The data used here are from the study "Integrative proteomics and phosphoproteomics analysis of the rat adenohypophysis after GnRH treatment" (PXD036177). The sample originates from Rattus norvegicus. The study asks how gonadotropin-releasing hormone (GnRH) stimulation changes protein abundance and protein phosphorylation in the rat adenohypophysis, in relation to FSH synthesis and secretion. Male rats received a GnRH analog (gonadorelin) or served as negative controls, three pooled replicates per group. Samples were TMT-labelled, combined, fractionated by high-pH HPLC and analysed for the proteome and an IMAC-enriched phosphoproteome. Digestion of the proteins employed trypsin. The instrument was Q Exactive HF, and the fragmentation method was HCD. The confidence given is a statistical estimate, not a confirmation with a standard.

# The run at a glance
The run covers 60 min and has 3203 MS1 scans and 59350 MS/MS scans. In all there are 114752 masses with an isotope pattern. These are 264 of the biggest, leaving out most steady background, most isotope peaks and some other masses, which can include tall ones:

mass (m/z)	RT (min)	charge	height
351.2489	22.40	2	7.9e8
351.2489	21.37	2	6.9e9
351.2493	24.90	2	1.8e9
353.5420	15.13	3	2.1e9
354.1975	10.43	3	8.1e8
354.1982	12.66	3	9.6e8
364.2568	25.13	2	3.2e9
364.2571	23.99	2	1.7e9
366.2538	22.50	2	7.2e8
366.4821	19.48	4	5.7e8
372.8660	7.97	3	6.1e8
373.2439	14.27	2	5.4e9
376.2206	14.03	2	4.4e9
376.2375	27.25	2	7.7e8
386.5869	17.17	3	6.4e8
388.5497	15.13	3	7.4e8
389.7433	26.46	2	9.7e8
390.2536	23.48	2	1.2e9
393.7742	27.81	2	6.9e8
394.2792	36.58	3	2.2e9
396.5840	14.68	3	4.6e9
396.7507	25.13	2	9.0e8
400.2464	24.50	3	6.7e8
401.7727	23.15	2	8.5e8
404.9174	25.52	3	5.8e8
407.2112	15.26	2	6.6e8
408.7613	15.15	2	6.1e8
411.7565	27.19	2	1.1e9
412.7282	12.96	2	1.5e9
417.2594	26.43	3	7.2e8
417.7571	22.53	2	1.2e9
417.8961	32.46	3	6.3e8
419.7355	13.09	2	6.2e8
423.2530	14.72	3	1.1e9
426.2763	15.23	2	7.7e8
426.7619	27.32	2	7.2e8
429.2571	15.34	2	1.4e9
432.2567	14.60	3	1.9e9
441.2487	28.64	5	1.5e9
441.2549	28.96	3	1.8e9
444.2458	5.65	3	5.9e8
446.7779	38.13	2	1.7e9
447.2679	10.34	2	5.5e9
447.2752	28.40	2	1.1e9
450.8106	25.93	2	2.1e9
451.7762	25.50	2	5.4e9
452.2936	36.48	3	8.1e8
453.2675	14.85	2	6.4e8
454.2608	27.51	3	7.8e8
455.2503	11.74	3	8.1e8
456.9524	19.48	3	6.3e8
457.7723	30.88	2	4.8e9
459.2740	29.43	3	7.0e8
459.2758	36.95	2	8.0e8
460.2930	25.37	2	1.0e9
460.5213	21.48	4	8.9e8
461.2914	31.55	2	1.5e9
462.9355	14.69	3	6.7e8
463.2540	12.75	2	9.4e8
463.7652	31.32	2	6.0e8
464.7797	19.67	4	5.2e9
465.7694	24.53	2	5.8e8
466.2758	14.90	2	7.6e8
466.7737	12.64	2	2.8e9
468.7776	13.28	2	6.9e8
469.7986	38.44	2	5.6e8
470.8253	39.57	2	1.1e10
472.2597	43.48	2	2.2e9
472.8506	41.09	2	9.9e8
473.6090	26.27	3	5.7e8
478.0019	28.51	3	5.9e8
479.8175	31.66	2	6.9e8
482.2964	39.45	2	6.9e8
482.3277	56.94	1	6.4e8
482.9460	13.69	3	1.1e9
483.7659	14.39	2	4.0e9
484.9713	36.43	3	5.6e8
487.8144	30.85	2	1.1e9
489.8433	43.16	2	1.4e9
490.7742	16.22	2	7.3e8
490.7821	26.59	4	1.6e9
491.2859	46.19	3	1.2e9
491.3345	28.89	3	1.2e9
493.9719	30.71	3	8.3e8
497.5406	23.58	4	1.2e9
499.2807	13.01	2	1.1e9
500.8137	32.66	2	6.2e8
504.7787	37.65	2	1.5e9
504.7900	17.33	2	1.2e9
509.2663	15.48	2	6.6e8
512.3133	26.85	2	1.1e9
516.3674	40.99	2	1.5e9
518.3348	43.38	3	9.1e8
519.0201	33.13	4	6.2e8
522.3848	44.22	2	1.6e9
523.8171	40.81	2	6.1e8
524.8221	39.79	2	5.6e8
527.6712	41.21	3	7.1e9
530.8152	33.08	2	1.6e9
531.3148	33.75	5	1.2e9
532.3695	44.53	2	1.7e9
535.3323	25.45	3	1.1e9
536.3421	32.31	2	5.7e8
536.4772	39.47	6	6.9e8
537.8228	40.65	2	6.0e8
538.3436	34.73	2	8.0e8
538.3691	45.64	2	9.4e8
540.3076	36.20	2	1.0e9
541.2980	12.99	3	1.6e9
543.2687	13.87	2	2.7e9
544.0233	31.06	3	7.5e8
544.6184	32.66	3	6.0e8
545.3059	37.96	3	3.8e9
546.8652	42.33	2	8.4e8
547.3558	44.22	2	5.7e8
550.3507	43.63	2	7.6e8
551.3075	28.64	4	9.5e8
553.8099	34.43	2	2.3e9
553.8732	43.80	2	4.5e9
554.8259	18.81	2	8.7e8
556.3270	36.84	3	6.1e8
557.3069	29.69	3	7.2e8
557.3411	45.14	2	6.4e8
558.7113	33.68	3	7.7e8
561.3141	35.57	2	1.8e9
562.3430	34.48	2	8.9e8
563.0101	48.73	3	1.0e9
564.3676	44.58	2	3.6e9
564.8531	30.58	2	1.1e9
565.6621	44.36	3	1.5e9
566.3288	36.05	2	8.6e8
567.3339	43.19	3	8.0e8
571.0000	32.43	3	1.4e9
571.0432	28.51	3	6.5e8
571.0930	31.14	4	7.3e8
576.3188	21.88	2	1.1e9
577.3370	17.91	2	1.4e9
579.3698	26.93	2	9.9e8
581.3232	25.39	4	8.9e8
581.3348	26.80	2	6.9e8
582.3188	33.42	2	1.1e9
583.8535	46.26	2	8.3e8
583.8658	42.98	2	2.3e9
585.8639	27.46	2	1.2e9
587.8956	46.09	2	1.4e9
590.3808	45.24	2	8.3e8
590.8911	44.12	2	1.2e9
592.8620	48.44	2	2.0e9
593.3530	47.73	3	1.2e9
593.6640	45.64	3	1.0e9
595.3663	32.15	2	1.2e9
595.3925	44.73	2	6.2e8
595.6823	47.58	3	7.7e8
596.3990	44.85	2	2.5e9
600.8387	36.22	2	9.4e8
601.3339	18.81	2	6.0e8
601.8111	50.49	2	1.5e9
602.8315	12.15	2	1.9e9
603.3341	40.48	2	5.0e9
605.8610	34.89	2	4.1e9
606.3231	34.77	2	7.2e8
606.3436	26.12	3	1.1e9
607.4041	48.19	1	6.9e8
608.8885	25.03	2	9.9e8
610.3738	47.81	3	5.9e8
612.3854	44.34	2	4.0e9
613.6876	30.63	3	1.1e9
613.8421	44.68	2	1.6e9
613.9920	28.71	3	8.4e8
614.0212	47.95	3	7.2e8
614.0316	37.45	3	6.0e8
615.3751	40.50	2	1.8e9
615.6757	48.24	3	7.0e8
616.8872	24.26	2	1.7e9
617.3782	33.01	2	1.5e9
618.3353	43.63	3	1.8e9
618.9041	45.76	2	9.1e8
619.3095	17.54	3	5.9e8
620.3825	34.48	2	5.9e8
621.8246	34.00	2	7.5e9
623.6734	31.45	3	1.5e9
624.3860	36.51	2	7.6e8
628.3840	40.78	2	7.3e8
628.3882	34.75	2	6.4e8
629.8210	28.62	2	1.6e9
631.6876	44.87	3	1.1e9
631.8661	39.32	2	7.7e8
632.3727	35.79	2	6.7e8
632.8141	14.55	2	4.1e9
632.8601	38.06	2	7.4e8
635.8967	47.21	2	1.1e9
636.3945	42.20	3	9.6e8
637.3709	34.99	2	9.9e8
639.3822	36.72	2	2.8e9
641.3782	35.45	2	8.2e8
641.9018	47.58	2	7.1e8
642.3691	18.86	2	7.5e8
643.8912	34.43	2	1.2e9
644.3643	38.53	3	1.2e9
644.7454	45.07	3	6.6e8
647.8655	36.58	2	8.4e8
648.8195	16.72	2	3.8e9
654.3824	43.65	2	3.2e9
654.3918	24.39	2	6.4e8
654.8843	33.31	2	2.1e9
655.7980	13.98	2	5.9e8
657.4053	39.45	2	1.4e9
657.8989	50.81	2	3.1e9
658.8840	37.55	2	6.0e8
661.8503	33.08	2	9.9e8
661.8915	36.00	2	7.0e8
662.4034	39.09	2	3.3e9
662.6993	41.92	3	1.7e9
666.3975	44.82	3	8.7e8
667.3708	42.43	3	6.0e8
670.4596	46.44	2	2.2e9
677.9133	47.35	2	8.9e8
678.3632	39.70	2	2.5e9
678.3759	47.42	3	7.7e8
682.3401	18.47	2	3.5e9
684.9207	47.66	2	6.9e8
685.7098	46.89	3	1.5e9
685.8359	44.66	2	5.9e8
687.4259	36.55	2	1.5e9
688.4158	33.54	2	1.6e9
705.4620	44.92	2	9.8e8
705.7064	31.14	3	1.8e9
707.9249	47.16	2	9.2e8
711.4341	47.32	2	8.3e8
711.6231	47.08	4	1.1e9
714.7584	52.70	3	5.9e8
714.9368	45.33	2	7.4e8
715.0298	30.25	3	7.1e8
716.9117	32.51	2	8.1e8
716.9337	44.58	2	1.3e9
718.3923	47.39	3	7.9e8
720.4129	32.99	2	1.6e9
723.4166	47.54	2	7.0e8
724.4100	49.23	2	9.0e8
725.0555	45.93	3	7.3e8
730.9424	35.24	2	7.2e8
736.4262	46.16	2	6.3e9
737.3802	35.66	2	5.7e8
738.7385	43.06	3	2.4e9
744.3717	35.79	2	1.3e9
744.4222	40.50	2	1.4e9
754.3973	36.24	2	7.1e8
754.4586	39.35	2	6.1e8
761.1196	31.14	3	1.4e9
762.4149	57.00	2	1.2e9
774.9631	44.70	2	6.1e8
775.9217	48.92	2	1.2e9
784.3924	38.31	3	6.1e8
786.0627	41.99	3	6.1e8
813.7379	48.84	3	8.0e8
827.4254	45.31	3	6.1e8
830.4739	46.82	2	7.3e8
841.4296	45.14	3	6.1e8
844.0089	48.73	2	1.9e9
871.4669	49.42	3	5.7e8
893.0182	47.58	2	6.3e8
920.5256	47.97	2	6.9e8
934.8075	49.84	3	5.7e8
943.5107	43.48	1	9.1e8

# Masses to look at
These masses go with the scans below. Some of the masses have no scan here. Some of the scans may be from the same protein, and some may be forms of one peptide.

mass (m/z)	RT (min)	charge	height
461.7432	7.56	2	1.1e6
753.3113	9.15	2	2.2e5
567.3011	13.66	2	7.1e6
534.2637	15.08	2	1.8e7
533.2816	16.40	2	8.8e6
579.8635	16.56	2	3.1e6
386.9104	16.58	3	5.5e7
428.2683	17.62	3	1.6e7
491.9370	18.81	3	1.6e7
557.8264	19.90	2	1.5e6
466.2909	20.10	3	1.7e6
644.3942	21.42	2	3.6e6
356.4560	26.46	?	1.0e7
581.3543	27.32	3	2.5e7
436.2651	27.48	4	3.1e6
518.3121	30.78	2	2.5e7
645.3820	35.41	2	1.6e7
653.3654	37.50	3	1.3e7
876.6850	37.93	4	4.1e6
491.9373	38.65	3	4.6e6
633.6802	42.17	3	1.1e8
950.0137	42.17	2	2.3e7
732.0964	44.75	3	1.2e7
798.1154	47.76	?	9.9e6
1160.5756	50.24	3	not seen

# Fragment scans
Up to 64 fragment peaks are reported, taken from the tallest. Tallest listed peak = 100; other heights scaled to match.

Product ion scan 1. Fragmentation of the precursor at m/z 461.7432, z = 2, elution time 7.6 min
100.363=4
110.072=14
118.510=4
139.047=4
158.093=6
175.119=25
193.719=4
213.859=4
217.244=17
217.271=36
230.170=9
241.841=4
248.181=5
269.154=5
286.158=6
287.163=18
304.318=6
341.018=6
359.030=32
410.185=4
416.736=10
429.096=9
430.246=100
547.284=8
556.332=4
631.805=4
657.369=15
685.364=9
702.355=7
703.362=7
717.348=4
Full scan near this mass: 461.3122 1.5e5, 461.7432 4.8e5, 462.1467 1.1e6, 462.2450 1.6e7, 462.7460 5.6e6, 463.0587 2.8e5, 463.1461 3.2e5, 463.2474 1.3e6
Interpreted peaks: none made
Possible identities: none found

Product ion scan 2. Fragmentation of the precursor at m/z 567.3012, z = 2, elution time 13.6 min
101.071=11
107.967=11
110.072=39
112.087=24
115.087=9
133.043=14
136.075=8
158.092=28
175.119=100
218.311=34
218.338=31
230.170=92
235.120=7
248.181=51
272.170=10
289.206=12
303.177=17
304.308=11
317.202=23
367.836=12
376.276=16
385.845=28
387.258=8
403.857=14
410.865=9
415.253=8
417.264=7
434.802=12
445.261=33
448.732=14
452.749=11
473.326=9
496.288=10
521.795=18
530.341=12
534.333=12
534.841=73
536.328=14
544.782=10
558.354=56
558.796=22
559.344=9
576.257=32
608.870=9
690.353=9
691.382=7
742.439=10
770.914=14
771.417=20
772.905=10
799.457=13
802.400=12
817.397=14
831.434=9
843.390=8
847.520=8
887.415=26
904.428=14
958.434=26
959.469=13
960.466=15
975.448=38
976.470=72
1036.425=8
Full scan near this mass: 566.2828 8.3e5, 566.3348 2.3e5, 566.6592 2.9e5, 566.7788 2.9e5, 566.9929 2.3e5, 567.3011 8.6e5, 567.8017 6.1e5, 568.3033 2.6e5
Interpreted peaks: y1+ (175.12), y5+ (576.26), y7+ (817.40), b1+ (317.20), b2+ (445.26), b3+ (558.35), b5+ (742.44), b6+ (799.46), b7+ (959.47), y1-NH3+ (158.09), a1+ (289.21), a2+ (417.26), a3+ (530.34), precursor-NH3++ (558.80), Imm-Q (101.07), Imm-R-NH3 (112.09), Imm-C(cam) (133.04), cleaved tag (230.17), b7+ 13C (960.47)
Possible identities:
#1 [TMT6plex]-SQLPSGC[Carbamidomethyl]R (prob. 0.98)

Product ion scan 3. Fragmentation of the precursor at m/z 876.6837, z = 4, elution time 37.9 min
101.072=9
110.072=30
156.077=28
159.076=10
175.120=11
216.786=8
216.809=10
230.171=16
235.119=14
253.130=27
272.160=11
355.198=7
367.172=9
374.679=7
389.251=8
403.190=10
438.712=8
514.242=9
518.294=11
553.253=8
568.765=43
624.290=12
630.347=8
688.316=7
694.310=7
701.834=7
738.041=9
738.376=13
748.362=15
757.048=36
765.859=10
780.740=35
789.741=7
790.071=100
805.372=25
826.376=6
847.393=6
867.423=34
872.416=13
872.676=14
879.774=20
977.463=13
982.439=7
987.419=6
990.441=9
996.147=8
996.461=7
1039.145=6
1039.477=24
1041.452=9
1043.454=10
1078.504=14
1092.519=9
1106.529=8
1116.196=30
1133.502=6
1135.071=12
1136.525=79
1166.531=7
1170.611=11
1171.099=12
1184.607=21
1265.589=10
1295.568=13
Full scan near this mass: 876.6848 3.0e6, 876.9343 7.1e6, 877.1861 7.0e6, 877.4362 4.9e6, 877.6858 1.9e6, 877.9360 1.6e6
Interpreted peaks: y1+ (175.12), y3+ (389.25), y4+ (518.29), y7+ (867.42), y8+ (982.44), y9+ (1039.48), y10+ (1136.53), y10++ (568.77), b9+++ (630.35), b11+++ (738.04), b12++ (1135.07), b12+++ (757.05), b13++ (1184.61), b13+++ (790.07), b16+++ (879.77), b19+++ (996.15), b4-H2O+ (738.38), precursor-NH3++++ (872.42), cleaved tag (230.17)
Possible identities:
#1 [TMT6plex]-FYSEK[TMT6plex]EC[Carbamidomethyl]K[TMT6plex]EYC[Carbamidomethyl]GVPGDGYEELTR (prob. 0.90)

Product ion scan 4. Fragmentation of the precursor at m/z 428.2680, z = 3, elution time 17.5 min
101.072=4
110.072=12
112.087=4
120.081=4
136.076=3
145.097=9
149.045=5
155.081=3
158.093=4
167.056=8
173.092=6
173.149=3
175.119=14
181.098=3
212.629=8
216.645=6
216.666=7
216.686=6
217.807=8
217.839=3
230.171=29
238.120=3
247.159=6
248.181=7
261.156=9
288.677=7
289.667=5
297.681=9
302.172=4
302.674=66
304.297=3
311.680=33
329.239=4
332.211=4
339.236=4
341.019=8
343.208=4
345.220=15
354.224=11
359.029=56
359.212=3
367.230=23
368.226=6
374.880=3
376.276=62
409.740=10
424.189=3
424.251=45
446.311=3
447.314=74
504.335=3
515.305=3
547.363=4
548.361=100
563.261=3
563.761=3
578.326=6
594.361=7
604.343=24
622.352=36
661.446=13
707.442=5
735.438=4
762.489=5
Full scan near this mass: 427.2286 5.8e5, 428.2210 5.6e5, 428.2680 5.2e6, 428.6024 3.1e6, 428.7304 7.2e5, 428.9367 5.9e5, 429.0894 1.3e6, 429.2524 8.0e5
Interpreted peaks: y1+ (376.28), y2+ (447.31), y3+ (548.36), y4+ (661.45), y5+ (762.49), b1+ (367.23), b2+ (424.25), b2++ (212.63), b3++ (261.16), b4+ (622.35), b4++ (311.68), b5+ (735.44), b4-H2O+ (604.34), b4-H2O++ (302.67), b6-H2O++ (409.74), a1+ (339.24), a4+ (594.36), a5+ (707.44), int. TA-CO (145.10), int. GP (155.08), int. TA (173.09), Imm-H (110.07), cleaved tag (230.17)
Possible identities:
#1 [TMT6plex]-HGPTITAK[TMT6plex] (prob. 0.99)

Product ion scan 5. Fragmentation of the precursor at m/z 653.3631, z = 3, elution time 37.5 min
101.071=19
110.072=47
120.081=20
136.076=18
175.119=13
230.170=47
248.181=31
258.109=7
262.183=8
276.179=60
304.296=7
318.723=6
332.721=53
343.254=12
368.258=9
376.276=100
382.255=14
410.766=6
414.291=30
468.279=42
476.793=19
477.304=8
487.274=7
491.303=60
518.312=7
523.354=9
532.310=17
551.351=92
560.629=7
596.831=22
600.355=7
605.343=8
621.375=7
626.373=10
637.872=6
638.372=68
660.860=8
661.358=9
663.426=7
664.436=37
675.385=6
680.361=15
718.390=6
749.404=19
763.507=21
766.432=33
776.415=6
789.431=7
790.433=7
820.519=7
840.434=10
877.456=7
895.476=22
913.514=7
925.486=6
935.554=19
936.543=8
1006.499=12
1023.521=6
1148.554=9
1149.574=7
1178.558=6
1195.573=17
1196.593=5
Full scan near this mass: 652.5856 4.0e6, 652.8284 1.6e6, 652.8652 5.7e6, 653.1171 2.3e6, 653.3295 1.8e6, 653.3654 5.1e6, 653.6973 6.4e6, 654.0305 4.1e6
Interpreted peaks: y1+ (376.28), y2+ (491.30), y3+ (638.37), y4+ (766.43), y5+ (895.48), y8+ (1195.57), b1+ (343.25), b2+ (414.29), b3+ (551.35), b3++ (276.18), b4+ (664.44), b4++ (332.72), b5+ (763.51), b5++ (382.26), b6+ (820.52), b6++ (410.77), b7+ (935.55), b7++ (468.28), b8++ (532.31), b9++ (596.83), b10++ (660.86), y4-NH3+ (749.40), y5-H2O+ (877.46), y6-NH3+ (1006.50), y8-NH3+ (1178.56), a3+ (523.35), int. QE (258.11), Imm-Q (101.07), Imm-H (110.07), Imm-F (120.08), cleaved tag (230.17), b10++ 13C (661.36)
Possible identities:
#1 [TMT6plex]-LAHLVGDQEQFDK[TMT6plex] (prob. 0.99)

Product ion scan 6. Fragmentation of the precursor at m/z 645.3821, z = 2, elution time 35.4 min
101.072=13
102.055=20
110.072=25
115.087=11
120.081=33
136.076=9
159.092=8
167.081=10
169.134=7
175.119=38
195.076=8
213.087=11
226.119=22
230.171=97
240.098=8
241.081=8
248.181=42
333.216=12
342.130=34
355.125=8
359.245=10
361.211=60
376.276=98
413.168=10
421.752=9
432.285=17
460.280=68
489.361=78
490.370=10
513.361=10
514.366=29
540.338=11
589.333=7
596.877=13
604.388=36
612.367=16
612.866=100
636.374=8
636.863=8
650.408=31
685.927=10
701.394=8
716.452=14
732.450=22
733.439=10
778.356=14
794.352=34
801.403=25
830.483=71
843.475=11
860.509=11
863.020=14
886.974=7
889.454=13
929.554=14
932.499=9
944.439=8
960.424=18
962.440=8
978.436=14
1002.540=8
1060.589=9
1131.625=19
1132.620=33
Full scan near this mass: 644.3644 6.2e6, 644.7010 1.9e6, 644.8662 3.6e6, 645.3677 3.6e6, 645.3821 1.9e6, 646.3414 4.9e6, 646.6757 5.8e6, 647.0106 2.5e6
Interpreted peaks: y1+ (376.28), y2+ (489.36), y3+ (604.39), y5+ (830.48), y6+ (929.55), b1+ (361.21), b2+ (460.28), b5+ (801.40), a1+ (333.22), a2+ (432.29), precursor-H2O++ (636.37), precursor-NH3++ (636.86), int. PED (342.13), Imm-E (102.06), cleaved tag (230.17)
Possible identities:
#1 [TMT6plex]-MVPEDIK[TMT6plex] (prob. 0.99)

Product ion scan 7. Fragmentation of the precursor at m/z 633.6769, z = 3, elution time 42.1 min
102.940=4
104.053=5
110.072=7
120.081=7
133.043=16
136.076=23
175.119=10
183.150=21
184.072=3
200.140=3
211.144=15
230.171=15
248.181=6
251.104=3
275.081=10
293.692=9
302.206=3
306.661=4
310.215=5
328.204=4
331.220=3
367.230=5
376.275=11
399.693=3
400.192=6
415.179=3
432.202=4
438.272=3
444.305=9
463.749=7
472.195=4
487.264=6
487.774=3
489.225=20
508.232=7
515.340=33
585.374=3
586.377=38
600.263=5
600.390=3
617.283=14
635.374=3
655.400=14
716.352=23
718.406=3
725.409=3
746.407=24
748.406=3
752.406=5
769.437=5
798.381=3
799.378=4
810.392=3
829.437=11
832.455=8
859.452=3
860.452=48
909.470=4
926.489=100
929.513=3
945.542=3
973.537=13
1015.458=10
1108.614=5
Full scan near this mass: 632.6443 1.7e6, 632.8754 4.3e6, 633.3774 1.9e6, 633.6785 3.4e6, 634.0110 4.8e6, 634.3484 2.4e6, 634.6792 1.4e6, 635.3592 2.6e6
Interpreted peaks: y1+ (175.12), y3+ (432.20), y4+ (489.23), y5+ (617.28), y6+ (716.35), y7+ (829.44), y8+ (926.49), y8++ (463.75), b1+ (331.22), b2+ (444.31), b3+ (515.34), b4+ (586.38), b5+ (746.41), b6+ (860.45), b7+ (973.54), y3-NH3+ (415.18), y4-NH3+ (472.20), y5-NH3+ (600.26), y8-NH3+ (909.47), a6+ (832.46), a7+ (945.54), int. LP-CO (183.15), int. LP (211.14), int. C[Carbamidomethyl]N (275.08), int. PIV (310.22), int. NLPI (438.27), Imm-C(cam) (133.04), cleaved tag (230.17)
Possible identities:
#1 [TMT6plex]-TIAAC[Carbamidomethyl]NLPIVQGPC[Carbamidomethyl]R (prob. 0.99)

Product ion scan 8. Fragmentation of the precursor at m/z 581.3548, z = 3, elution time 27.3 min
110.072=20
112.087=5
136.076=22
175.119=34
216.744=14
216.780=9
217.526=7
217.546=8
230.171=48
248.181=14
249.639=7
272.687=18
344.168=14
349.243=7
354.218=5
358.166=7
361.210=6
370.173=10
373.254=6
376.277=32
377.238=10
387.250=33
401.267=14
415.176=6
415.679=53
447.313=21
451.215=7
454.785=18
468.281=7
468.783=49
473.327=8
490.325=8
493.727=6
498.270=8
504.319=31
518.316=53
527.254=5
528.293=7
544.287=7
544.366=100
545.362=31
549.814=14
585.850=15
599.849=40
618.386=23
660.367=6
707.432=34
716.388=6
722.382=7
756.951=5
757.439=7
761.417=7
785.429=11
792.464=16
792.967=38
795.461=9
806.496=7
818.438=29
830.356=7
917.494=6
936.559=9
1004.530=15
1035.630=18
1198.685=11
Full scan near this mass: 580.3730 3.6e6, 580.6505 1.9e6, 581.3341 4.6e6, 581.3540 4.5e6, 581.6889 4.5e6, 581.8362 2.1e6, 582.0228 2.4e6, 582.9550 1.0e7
Interpreted peaks: y1+ (376.28), y2+ (447.31), y3+ (544.37), y3++ (272.69), y4+ (707.43), y4++ (354.22), y5+ (806.50), y7++ (549.81), b3++ (387.25), b4+ (936.56), b4++ (468.78), b5+ (1035.63), b5++ (518.32), b6+ (1198.69), b6++ (599.85), Imm-Y (136.08), cleaved tag (230.17)
Possible identities:
#1 [TMT6plex]-K[TMT6plex]GEYVYPAK[TMT6plex] (prob. 0.99)

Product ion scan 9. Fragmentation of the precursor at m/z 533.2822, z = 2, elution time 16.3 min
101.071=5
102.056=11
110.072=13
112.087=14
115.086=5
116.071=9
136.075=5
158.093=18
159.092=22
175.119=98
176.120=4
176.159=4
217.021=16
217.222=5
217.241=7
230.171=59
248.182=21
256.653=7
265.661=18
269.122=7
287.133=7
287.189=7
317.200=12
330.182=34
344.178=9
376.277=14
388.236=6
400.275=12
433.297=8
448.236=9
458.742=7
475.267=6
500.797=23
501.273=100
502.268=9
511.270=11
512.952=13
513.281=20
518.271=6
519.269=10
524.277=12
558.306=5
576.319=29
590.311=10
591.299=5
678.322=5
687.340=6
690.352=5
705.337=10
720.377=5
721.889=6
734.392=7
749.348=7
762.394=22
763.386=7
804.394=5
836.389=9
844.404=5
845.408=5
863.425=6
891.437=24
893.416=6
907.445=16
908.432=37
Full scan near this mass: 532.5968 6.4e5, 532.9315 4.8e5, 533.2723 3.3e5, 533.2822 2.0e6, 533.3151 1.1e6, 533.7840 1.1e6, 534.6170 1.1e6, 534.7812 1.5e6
Interpreted peaks: y1+ (175.12), y4+ (591.30), y5+ (678.32), y6+ (749.35), b1+ (317.20), b2+ (388.24), b3+ (475.27), b4+ (576.32), b5+ (762.39), b6+ (891.44), y1-NH3+ (158.09), y2-NH3+ (287.13), b4-H2O+ (558.31), precursor-H2O++ (524.28), Imm-E (102.06), Imm-R-NH3 (112.09), Imm-W (159.09), cleaved tag (230.17), y1+ 13C (176.12)
Possible identities:
#1 [TMT6plex]-SASTWER (prob. 0.99)

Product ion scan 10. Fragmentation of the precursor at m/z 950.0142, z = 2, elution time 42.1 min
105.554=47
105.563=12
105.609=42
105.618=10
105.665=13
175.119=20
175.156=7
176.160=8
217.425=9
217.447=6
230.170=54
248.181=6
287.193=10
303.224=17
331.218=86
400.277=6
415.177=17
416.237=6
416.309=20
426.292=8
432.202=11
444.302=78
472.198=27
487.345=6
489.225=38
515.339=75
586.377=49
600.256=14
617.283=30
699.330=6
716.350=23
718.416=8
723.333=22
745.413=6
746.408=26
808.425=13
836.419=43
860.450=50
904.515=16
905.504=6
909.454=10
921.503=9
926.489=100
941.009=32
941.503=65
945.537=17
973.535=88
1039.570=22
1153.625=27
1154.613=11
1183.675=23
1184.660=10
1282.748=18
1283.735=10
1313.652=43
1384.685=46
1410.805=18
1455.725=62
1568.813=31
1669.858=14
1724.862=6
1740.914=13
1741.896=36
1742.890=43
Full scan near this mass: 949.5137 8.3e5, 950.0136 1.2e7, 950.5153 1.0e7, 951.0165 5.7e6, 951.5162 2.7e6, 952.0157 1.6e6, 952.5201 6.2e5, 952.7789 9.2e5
Same neutral mass as scan 7, at another charge and at about the same time. Shared peaks include that scan's b6+, b7+, y1+, y3+, y4+, y5+, y6+ and y8+.
Interpreted peaks: y1+ (175.12), y3+ (432.20), y4+ (489.23), y5+ (617.28), y6+ (716.35), y8+ (926.49), y9+ (1039.57), y10+ (1153.63), y11+ (1313.65), y12+ (1384.69), y13+ (1455.73), y14+ (1568.81), b1+ (331.22), b2+ (444.30), b3+ (515.34), b4+ (586.38), b5+ (746.41), b6+ (860.45), b7+ (973.54), b9+ (1183.68), b10+ (1282.75), b11+ (1410.81), y3-NH3+ (415.18), y4-NH3+ (472.20), y5-NH3+ (600.26), y6-NH3+ (699.33), y8-NH3+ (909.45), b2-H2O+ (426.29), a1+ (303.22), a2+ (416.31), a3+ (487.35), a5+ (718.42), a7+ (945.54), precursor-H2O++ (941.01), precursor-NH3++ (941.50), cleaved tag (230.17)
Possible identities:
#1 [TMT6plex]-TIAAC[Carbamidomethyl]NLPIVQGPC[Carbamidomethyl]R (prob. 0.99)

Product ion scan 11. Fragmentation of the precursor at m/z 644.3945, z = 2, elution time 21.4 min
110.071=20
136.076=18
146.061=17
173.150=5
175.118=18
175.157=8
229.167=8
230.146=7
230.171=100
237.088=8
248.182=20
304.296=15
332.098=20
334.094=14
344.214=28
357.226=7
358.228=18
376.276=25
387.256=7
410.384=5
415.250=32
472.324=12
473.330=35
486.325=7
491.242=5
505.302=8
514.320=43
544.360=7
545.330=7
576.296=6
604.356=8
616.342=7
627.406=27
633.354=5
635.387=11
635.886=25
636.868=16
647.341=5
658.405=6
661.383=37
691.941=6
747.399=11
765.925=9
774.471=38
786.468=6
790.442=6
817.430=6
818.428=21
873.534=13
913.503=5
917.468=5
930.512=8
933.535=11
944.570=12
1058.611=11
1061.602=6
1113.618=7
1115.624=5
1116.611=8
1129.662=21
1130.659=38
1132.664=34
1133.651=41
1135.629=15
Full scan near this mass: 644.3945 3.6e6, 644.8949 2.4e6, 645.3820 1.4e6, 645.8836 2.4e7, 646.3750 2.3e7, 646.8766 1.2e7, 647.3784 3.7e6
Interpreted peaks: y1+ (376.28), y3+ (604.36), y4+ (661.38), y5+ (774.47), y6+ (873.53), y7+ (944.57), b1+ (344.21), b2+ (415.25), b3+ (514.32), b4+ (627.41), a2+ (387.26), a3+ (486.33), precursor-H2O++ (635.39), precursor-NH3++ (635.89), cleaved tag (230.17)
Possible identities:
#1 [TMT6plex]-NAVIGNNK[TMT6plex] (prob. 0.99)

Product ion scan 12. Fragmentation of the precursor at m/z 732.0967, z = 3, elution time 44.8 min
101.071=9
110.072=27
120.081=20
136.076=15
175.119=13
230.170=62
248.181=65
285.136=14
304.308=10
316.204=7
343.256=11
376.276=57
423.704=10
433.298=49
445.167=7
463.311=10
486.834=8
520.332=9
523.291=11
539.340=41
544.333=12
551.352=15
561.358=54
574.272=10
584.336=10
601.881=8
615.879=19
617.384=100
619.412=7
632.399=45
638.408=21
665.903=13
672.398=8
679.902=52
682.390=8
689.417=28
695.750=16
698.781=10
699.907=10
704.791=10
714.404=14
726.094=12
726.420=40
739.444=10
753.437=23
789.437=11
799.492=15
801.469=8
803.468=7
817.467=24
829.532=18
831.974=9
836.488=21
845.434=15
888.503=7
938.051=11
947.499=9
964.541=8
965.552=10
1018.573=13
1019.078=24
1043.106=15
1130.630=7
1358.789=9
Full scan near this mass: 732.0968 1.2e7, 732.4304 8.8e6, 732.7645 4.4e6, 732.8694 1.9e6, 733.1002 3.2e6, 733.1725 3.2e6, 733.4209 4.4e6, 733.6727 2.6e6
Interpreted peaks: y1+ (376.28), y7+ (964.54), b1+ (343.26), b3+ (619.41), precursor-H2O+++ (726.09), precursor-NH3+++ (726.42), Imm-Q (101.07), Imm-Y (136.08), cleaved tag (230.17), y7+ 13C (965.55)
Possible identities:
#1 [TMT6plex]-LLYLLQQEASSTELK[TMT6plex] (prob. 0.90)

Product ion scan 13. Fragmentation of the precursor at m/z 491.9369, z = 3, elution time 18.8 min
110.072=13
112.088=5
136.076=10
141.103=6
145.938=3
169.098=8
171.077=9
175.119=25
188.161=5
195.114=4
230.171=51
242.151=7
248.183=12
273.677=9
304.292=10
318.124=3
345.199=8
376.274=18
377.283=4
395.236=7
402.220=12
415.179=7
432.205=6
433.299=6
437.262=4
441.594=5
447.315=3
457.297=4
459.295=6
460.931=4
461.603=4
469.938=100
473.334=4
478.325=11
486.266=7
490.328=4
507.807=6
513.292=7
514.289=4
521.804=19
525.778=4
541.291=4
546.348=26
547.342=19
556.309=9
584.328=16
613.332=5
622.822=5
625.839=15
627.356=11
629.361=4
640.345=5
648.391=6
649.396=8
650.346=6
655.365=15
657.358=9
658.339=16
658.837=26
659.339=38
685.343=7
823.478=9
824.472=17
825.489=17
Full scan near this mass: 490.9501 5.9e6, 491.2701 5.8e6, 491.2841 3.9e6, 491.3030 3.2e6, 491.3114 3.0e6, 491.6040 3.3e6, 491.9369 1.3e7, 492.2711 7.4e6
Interpreted peaks: y1+ (175.12), y3+ (432.21), y4++ (395.24), y6++ (541.29), b3+ (685.34), b4++ (521.80), b6++ (650.35), y2-NH3+ (318.12), y3-NH3+ (415.18), b4-NH3++ (513.29), precursor-NH3+++ (486.27), Imm-R-NH3 (112.09), Imm-Y (136.08), cleaved tag (230.17)
Possible identities:
#1 [TMT6plex]-YYEK[TMT6plex]PC[Carbamidomethyl]R (prob. 0.90)
Probably mixed in: [TMT6plex]-DPAAAPATGNK[TMT6plex]/3 at m/z 490.95, with y1+ (376.27), y3+ (547.34), b4+ (584.33), y4+ (648.39), b5+ (655.37)

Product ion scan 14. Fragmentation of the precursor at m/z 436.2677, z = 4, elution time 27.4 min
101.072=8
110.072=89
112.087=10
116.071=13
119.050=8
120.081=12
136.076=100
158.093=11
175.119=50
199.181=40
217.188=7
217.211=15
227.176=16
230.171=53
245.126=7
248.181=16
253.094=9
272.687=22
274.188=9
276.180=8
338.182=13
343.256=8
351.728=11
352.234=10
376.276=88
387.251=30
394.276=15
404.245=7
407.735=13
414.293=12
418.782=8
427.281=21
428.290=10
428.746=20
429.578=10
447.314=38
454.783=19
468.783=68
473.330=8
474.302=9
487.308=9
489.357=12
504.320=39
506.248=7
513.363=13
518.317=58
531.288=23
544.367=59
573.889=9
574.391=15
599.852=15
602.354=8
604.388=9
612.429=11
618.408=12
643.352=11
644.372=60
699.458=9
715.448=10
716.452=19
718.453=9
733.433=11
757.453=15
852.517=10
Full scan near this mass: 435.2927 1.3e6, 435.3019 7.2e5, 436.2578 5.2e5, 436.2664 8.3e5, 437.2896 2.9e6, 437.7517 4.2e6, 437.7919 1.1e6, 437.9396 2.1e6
Same neutral mass as scan 8, in a different charge state and at about the same time. The peaks in common include scan 8's b3++, b4++, b5++, b6++, y1+, y2+, y3+ and y3++.
Interpreted peaks: y1+ (376.28), y2+ (447.31), y3+ (544.37), y3++ (272.69), b3++ (387.25), b4++ (468.78), b5++ (518.32), b6++ (599.85), Imm-Y (136.08), cleaved tag (230.17)
Possible identities:
#1 [TMT6plex]-K[TMT6plex]GEYVYPAK[TMT6plex] (prob. 0.99)

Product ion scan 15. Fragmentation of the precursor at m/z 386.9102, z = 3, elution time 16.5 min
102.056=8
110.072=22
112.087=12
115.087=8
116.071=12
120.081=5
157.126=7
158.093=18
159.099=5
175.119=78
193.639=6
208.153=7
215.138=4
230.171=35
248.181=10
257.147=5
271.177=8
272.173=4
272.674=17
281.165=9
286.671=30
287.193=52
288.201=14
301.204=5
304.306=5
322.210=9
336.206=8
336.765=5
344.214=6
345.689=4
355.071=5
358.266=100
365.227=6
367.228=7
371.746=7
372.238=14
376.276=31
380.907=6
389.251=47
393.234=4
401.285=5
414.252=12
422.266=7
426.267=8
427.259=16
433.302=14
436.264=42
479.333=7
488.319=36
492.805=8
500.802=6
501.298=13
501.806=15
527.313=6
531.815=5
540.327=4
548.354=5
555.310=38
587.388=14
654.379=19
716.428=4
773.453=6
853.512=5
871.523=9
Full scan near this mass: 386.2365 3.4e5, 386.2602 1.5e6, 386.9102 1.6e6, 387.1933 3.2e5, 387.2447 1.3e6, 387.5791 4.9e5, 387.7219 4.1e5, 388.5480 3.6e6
Interpreted peaks: y1+ (175.12), y2+ (288.20), y3+ (389.25), y4+ (488.32), y5+ (587.39), y6+ (716.43), y7+ (773.45), b1++ (193.64), b3++ (286.67), b4++ (336.21), b6+ (871.52), b6++ (436.26), b7++ (492.81), y1-NH3+ (158.09), y2-NH3+ (271.18), b2-NH3+ (426.27), b3-NH3+ (555.31), b4-NH3+ (654.38), b6-H2O+ (853.51), b6-H2O++ (427.26), precursor-H2O+++ (380.91), int. TI (215.14), Imm-E (102.06), Imm-R-NH3 (112.09), cleaved tag (230.17)
Possible identities:
#1 [TMT6plex]-RGEVVTIR (prob. 0.99)

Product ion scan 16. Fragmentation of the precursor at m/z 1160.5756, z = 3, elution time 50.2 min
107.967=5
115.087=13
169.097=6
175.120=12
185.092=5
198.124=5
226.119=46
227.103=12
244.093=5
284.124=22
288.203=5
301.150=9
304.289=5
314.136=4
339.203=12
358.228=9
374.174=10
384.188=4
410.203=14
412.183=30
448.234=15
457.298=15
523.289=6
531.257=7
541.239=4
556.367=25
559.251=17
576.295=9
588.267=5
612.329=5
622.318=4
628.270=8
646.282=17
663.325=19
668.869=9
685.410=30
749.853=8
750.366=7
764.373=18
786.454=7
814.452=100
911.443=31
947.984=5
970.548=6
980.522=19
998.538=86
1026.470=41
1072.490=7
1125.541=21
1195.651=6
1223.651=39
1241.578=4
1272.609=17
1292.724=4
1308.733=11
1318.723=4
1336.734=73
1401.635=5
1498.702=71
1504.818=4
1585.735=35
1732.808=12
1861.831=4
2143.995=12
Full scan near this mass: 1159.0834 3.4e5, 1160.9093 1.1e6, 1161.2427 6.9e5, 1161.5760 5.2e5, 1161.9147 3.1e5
Interpreted peaks: y1+ (175.12), y2+ (288.20), y3+ (448.23), y4+ (576.30), y5+ (663.33), y6+ (764.37), y7+ (911.44), y8+ (1026.47), y9+ (1125.54), y10+ (1272.61), y12+ (1498.70), y12++ (749.85), y13+ (1585.74), y14+ (1732.81), y18+ (2144.00), y18++ (1072.49), b1+ (358.23), b2+ (457.30), b3+ (556.37), b4+ (685.41), b5+ (814.45), b7+ (998.54), b9+ (1223.65), b10+ (1336.73), b12+ (1504.82), y6-NH3++ (374.17), b7-H2O+ (980.52), b10-H2O+ (1318.72), a5+ (786.45), a7+ (970.55), a9+ (1195.65), a10+ (1308.73), int. PA (169.10), int. PS (185.09), int. PQ-CO (198.12), int. PQ (226.12), int. EP (227.10), int. DQ (244.09), int. PAD (284.12), int. EPS (314.14), int. PQL (339.20), int. PSPQ (410.20), int. PADQ (412.18), int. PSPQL (523.29), int. PADQF (559.25), int. PEFVD (588.27), int. PQLPAD (622.32), int. PADQFS (646.28)
Possible identities:
#1 [TMT6plex]-QVVEEPSPQLPADQFSPEFVDFTSQC[Carbamidomethyl]LR (prob. 0.99)

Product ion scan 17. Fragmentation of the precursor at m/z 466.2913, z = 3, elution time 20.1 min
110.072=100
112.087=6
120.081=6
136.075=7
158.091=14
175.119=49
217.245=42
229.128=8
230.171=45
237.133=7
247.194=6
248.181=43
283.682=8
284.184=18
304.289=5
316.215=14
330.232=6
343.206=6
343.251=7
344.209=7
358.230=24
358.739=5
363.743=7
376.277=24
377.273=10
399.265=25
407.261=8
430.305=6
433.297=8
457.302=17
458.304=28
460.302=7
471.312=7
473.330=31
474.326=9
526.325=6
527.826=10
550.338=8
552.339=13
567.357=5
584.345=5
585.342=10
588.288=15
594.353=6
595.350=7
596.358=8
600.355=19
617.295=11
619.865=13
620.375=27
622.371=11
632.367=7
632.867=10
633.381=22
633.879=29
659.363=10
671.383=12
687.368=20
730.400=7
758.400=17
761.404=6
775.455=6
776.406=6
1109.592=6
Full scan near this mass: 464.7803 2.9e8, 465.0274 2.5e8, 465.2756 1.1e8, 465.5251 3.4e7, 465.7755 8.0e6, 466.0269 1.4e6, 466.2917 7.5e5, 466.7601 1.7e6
Interpreted peaks: y1+ (376.28), y2+ (473.33), b1+ (358.23), b2+ (471.31), a1+ (330.23), cleaved tag (230.17)
Possible identities:
#1 [TMT6plex]-QLPELNPK[TMT6plex] (prob. 0.40)
#2 [TMT6plex]-LQEAPRPK[TMT6plex] (prob. 0.20)
#3 anything else (prob. 0.40)
The fragments do not clearly separate these candidates.

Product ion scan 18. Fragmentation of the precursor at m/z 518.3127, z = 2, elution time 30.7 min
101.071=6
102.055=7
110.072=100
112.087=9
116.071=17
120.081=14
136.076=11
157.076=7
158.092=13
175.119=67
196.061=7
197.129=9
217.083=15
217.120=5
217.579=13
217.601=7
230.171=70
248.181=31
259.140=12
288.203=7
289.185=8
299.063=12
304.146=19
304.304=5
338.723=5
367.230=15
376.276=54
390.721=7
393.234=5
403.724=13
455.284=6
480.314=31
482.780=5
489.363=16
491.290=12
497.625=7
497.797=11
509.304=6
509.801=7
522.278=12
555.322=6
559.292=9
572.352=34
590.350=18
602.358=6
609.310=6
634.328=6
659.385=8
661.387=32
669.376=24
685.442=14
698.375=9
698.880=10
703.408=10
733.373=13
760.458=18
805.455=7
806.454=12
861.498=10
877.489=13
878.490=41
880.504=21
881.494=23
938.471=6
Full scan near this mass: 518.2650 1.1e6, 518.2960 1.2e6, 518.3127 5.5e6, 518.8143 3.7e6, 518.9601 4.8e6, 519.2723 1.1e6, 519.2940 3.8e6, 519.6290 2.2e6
Interpreted peaks: y1+ (175.12), y6+ (659.39), b3+ (590.35), b4+ (661.39), b5+ (760.46), b6+ (861.50), y1-NH3+ (158.09), y2-NH3+ (259.14), precursor-H2O++ (509.30), precursor-NH3++ (509.80), Imm-R-NH3 (112.09), Imm-F (120.08), cleaved tag (230.17)
Possible identities:
#1 [TMT6plex]-FNVAVTR (prob. 0.99)

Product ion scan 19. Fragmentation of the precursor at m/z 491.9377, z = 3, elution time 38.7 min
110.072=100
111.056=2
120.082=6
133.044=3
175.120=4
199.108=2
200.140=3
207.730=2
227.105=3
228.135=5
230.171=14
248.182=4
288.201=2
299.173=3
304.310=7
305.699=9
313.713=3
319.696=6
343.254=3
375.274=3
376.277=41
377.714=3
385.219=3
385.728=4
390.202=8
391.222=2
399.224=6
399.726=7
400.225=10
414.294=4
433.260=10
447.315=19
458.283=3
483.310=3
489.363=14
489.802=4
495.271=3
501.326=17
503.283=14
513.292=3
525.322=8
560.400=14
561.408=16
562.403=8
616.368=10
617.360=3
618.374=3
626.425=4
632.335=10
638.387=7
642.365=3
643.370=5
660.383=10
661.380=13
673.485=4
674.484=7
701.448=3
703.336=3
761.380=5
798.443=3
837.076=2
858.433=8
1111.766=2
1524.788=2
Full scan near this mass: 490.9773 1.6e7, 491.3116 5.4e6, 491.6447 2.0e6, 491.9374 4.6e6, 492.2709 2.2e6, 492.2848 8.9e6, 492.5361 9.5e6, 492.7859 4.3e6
Interpreted peaks: y1+ (175.12), y2+ (288.20), y6+ (632.34), y7+ (761.38), y8+ (858.43), b1+ (390.20), b2+ (503.28), b3+ (616.37), y3-NH3+ (400.23), Imm-C(cam) (133.04), cleaved tag (230.17)
Possible identities:
#1 [TMT6plex]-C[Carbamidomethyl]LLPEGASELR (prob. 0.90)

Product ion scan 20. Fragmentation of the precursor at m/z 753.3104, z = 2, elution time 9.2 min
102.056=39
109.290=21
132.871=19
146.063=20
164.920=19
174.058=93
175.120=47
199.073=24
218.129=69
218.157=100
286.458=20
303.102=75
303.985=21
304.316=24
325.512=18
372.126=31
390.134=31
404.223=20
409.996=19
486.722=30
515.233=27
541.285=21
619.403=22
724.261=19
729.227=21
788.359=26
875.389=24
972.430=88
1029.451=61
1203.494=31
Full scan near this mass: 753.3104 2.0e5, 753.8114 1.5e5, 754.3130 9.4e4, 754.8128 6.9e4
Interpreted peaks: y1+ (175.12), y4+ (404.22), y5+ (541.29), y7+ (788.36), y8+ (875.39), y9+ (972.43), y9++ (486.72), y10+ (1029.45), y10++ (515.23), b1+ (174.06), b2+ (303.10), b3+ (390.13), b3-H2O+ (372.13), a1+ (146.06), Imm-E (102.06)
Possible identities:
#1 [Acetyl]-MESSGPSSC[Carbamidomethyl]HSAAR (prob. 0.99)

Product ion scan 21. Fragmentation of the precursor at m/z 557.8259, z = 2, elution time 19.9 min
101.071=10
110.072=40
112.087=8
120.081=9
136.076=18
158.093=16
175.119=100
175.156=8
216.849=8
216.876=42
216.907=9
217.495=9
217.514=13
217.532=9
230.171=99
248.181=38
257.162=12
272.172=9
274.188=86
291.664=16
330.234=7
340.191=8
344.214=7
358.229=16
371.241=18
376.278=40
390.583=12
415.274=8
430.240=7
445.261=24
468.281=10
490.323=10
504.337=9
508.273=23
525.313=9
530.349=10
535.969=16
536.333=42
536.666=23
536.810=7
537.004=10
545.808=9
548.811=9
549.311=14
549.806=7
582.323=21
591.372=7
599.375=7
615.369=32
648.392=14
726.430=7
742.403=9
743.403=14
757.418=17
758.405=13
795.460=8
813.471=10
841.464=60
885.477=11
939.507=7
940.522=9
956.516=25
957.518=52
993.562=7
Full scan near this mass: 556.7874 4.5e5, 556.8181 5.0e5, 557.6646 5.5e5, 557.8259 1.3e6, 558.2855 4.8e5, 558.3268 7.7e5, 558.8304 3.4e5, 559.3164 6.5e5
Interpreted peaks: y1+ (175.12), y2+ (274.19), y7+ (757.42), b1+ (358.23), b2+ (445.26), b4+ (615.37), b6+ (841.46), y1-NH3+ (158.09), y2-NH3+ (257.16), a1+ (330.23), a3+ (530.35), a6+ (813.47), precursor-NH3++ (549.31), Imm-Q (101.07), Imm-R-NH3 (112.09), cleaved tag (230.17)
Possible identities:
#1 [TMT6plex]-QSLGPEVR (prob. 0.95)

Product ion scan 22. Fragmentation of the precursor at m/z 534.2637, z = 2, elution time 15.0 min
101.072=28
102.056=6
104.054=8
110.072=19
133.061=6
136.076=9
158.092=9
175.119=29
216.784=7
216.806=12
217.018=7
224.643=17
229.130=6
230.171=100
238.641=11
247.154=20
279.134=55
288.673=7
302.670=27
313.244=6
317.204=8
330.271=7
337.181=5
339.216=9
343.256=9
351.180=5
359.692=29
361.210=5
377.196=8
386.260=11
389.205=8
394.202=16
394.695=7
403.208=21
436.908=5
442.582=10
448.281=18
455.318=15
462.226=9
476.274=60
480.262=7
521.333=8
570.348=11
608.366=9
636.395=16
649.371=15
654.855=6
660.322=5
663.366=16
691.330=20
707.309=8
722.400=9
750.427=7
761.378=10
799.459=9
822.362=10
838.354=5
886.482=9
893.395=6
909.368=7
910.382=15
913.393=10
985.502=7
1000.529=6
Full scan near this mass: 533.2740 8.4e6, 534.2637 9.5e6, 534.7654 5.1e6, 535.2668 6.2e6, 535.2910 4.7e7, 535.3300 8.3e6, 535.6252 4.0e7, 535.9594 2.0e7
Interpreted peaks: none made
Possible identities: no peptide assigned

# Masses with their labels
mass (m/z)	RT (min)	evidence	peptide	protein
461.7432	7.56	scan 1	unknown	-
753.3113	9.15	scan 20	[Acetyl]-MESSGPSSC[Carbamidomethyl]HSAAR	Rnpep
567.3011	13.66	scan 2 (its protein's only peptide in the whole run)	[TMT6plex]-SQLPSGC[Carbamidomethyl]R	Mdn1 (rests on one peptide)
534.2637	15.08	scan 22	unknown	-
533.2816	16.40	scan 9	[TMT6plex]-SASTWER	Rnpep
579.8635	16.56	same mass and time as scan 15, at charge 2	[TMT6plex]-RGEVVTIR	Tmed8
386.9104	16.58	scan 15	[TMT6plex]-RGEVVTIR	Tmed8
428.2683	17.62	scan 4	[TMT6plex]-HGPTITAK[TMT6plex]	Ambp
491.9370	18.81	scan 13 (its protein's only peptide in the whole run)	[TMT6plex]-YYEK[TMT6plex]PC[Carbamidomethyl]R	Mrps21 (rests on one peptide)
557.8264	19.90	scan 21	[TMT6plex]-QSLGPEVR	Heatr5a
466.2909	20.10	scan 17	[TMT6plex]-QLPELNPK[TMT6plex] (only a guess)	Heatr5a, if the peptide is right
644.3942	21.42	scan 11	[TMT6plex]-NAVIGNNK[TMT6plex]	Armc8
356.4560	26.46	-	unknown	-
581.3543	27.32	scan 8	[TMT6plex]-K[TMT6plex]GEYVYPAK[TMT6plex]	Mov10
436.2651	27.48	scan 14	[TMT6plex]-K[TMT6plex]GEYVYPAK[TMT6plex]	Mov10
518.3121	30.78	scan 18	[TMT6plex]-FNVAVTR	Mov10
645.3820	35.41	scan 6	[TMT6plex]-MVPEDIK[TMT6plex]	Mov10
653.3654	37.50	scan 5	[TMT6plex]-LAHLVGDQEQFDK[TMT6plex]	Rnpep
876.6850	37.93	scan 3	[TMT6plex]-FYSEK[TMT6plex]EC[Carbamidomethyl]K[TMT6plex]EYC[Carbamidomethyl]GVPGDGYEELTR	Ambp
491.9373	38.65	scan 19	[TMT6plex]-C[Carbamidomethyl]LLPEGASELR	Rnpep
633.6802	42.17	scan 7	[TMT6plex]-TIAAC[Carbamidomethyl]NLPIVQGPC[Carbamidomethyl]R	Ambp
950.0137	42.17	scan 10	[TMT6plex]-TIAAC[Carbamidomethyl]NLPIVQGPC[Carbamidomethyl]R	Ambp
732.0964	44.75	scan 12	[TMT6plex]-LLYLLQQEASSTELK[TMT6plex]	Armc8
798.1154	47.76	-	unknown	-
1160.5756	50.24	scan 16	[TMT6plex]-QVVEEPSPQLPADQFSPEFVDFTSQC[Carbamidomethyl]LR	Map2k3

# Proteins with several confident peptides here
- Scans 3, 4, 7 and 10: 3 peptides of Protein AMBP (Ambp, Q64240). These scans cover residues 141-148, 282-296 and 326-348 of its 349 residues.
- Scans 5, 9, 19 and 20: 4 peptides of Aminopeptidase B (Rnpep, O09175). These scans cover residues 1-14, 69-79, 206-212 and 424-436 of its 650 residues.
- Scans 6, 8, 14 and 18: 3 peptides of RNA helicase (Mov10, A6K3P8). These scans cover residues 588-594, 603-611 and 906-912 of its 1004 residues.
- Scans 11 and 12: 2 peptides of Armadillo repeat-containing protein 8 (Armc8, F1M943). These scans cover residues 45-52 and 66-80 of its 673 residues.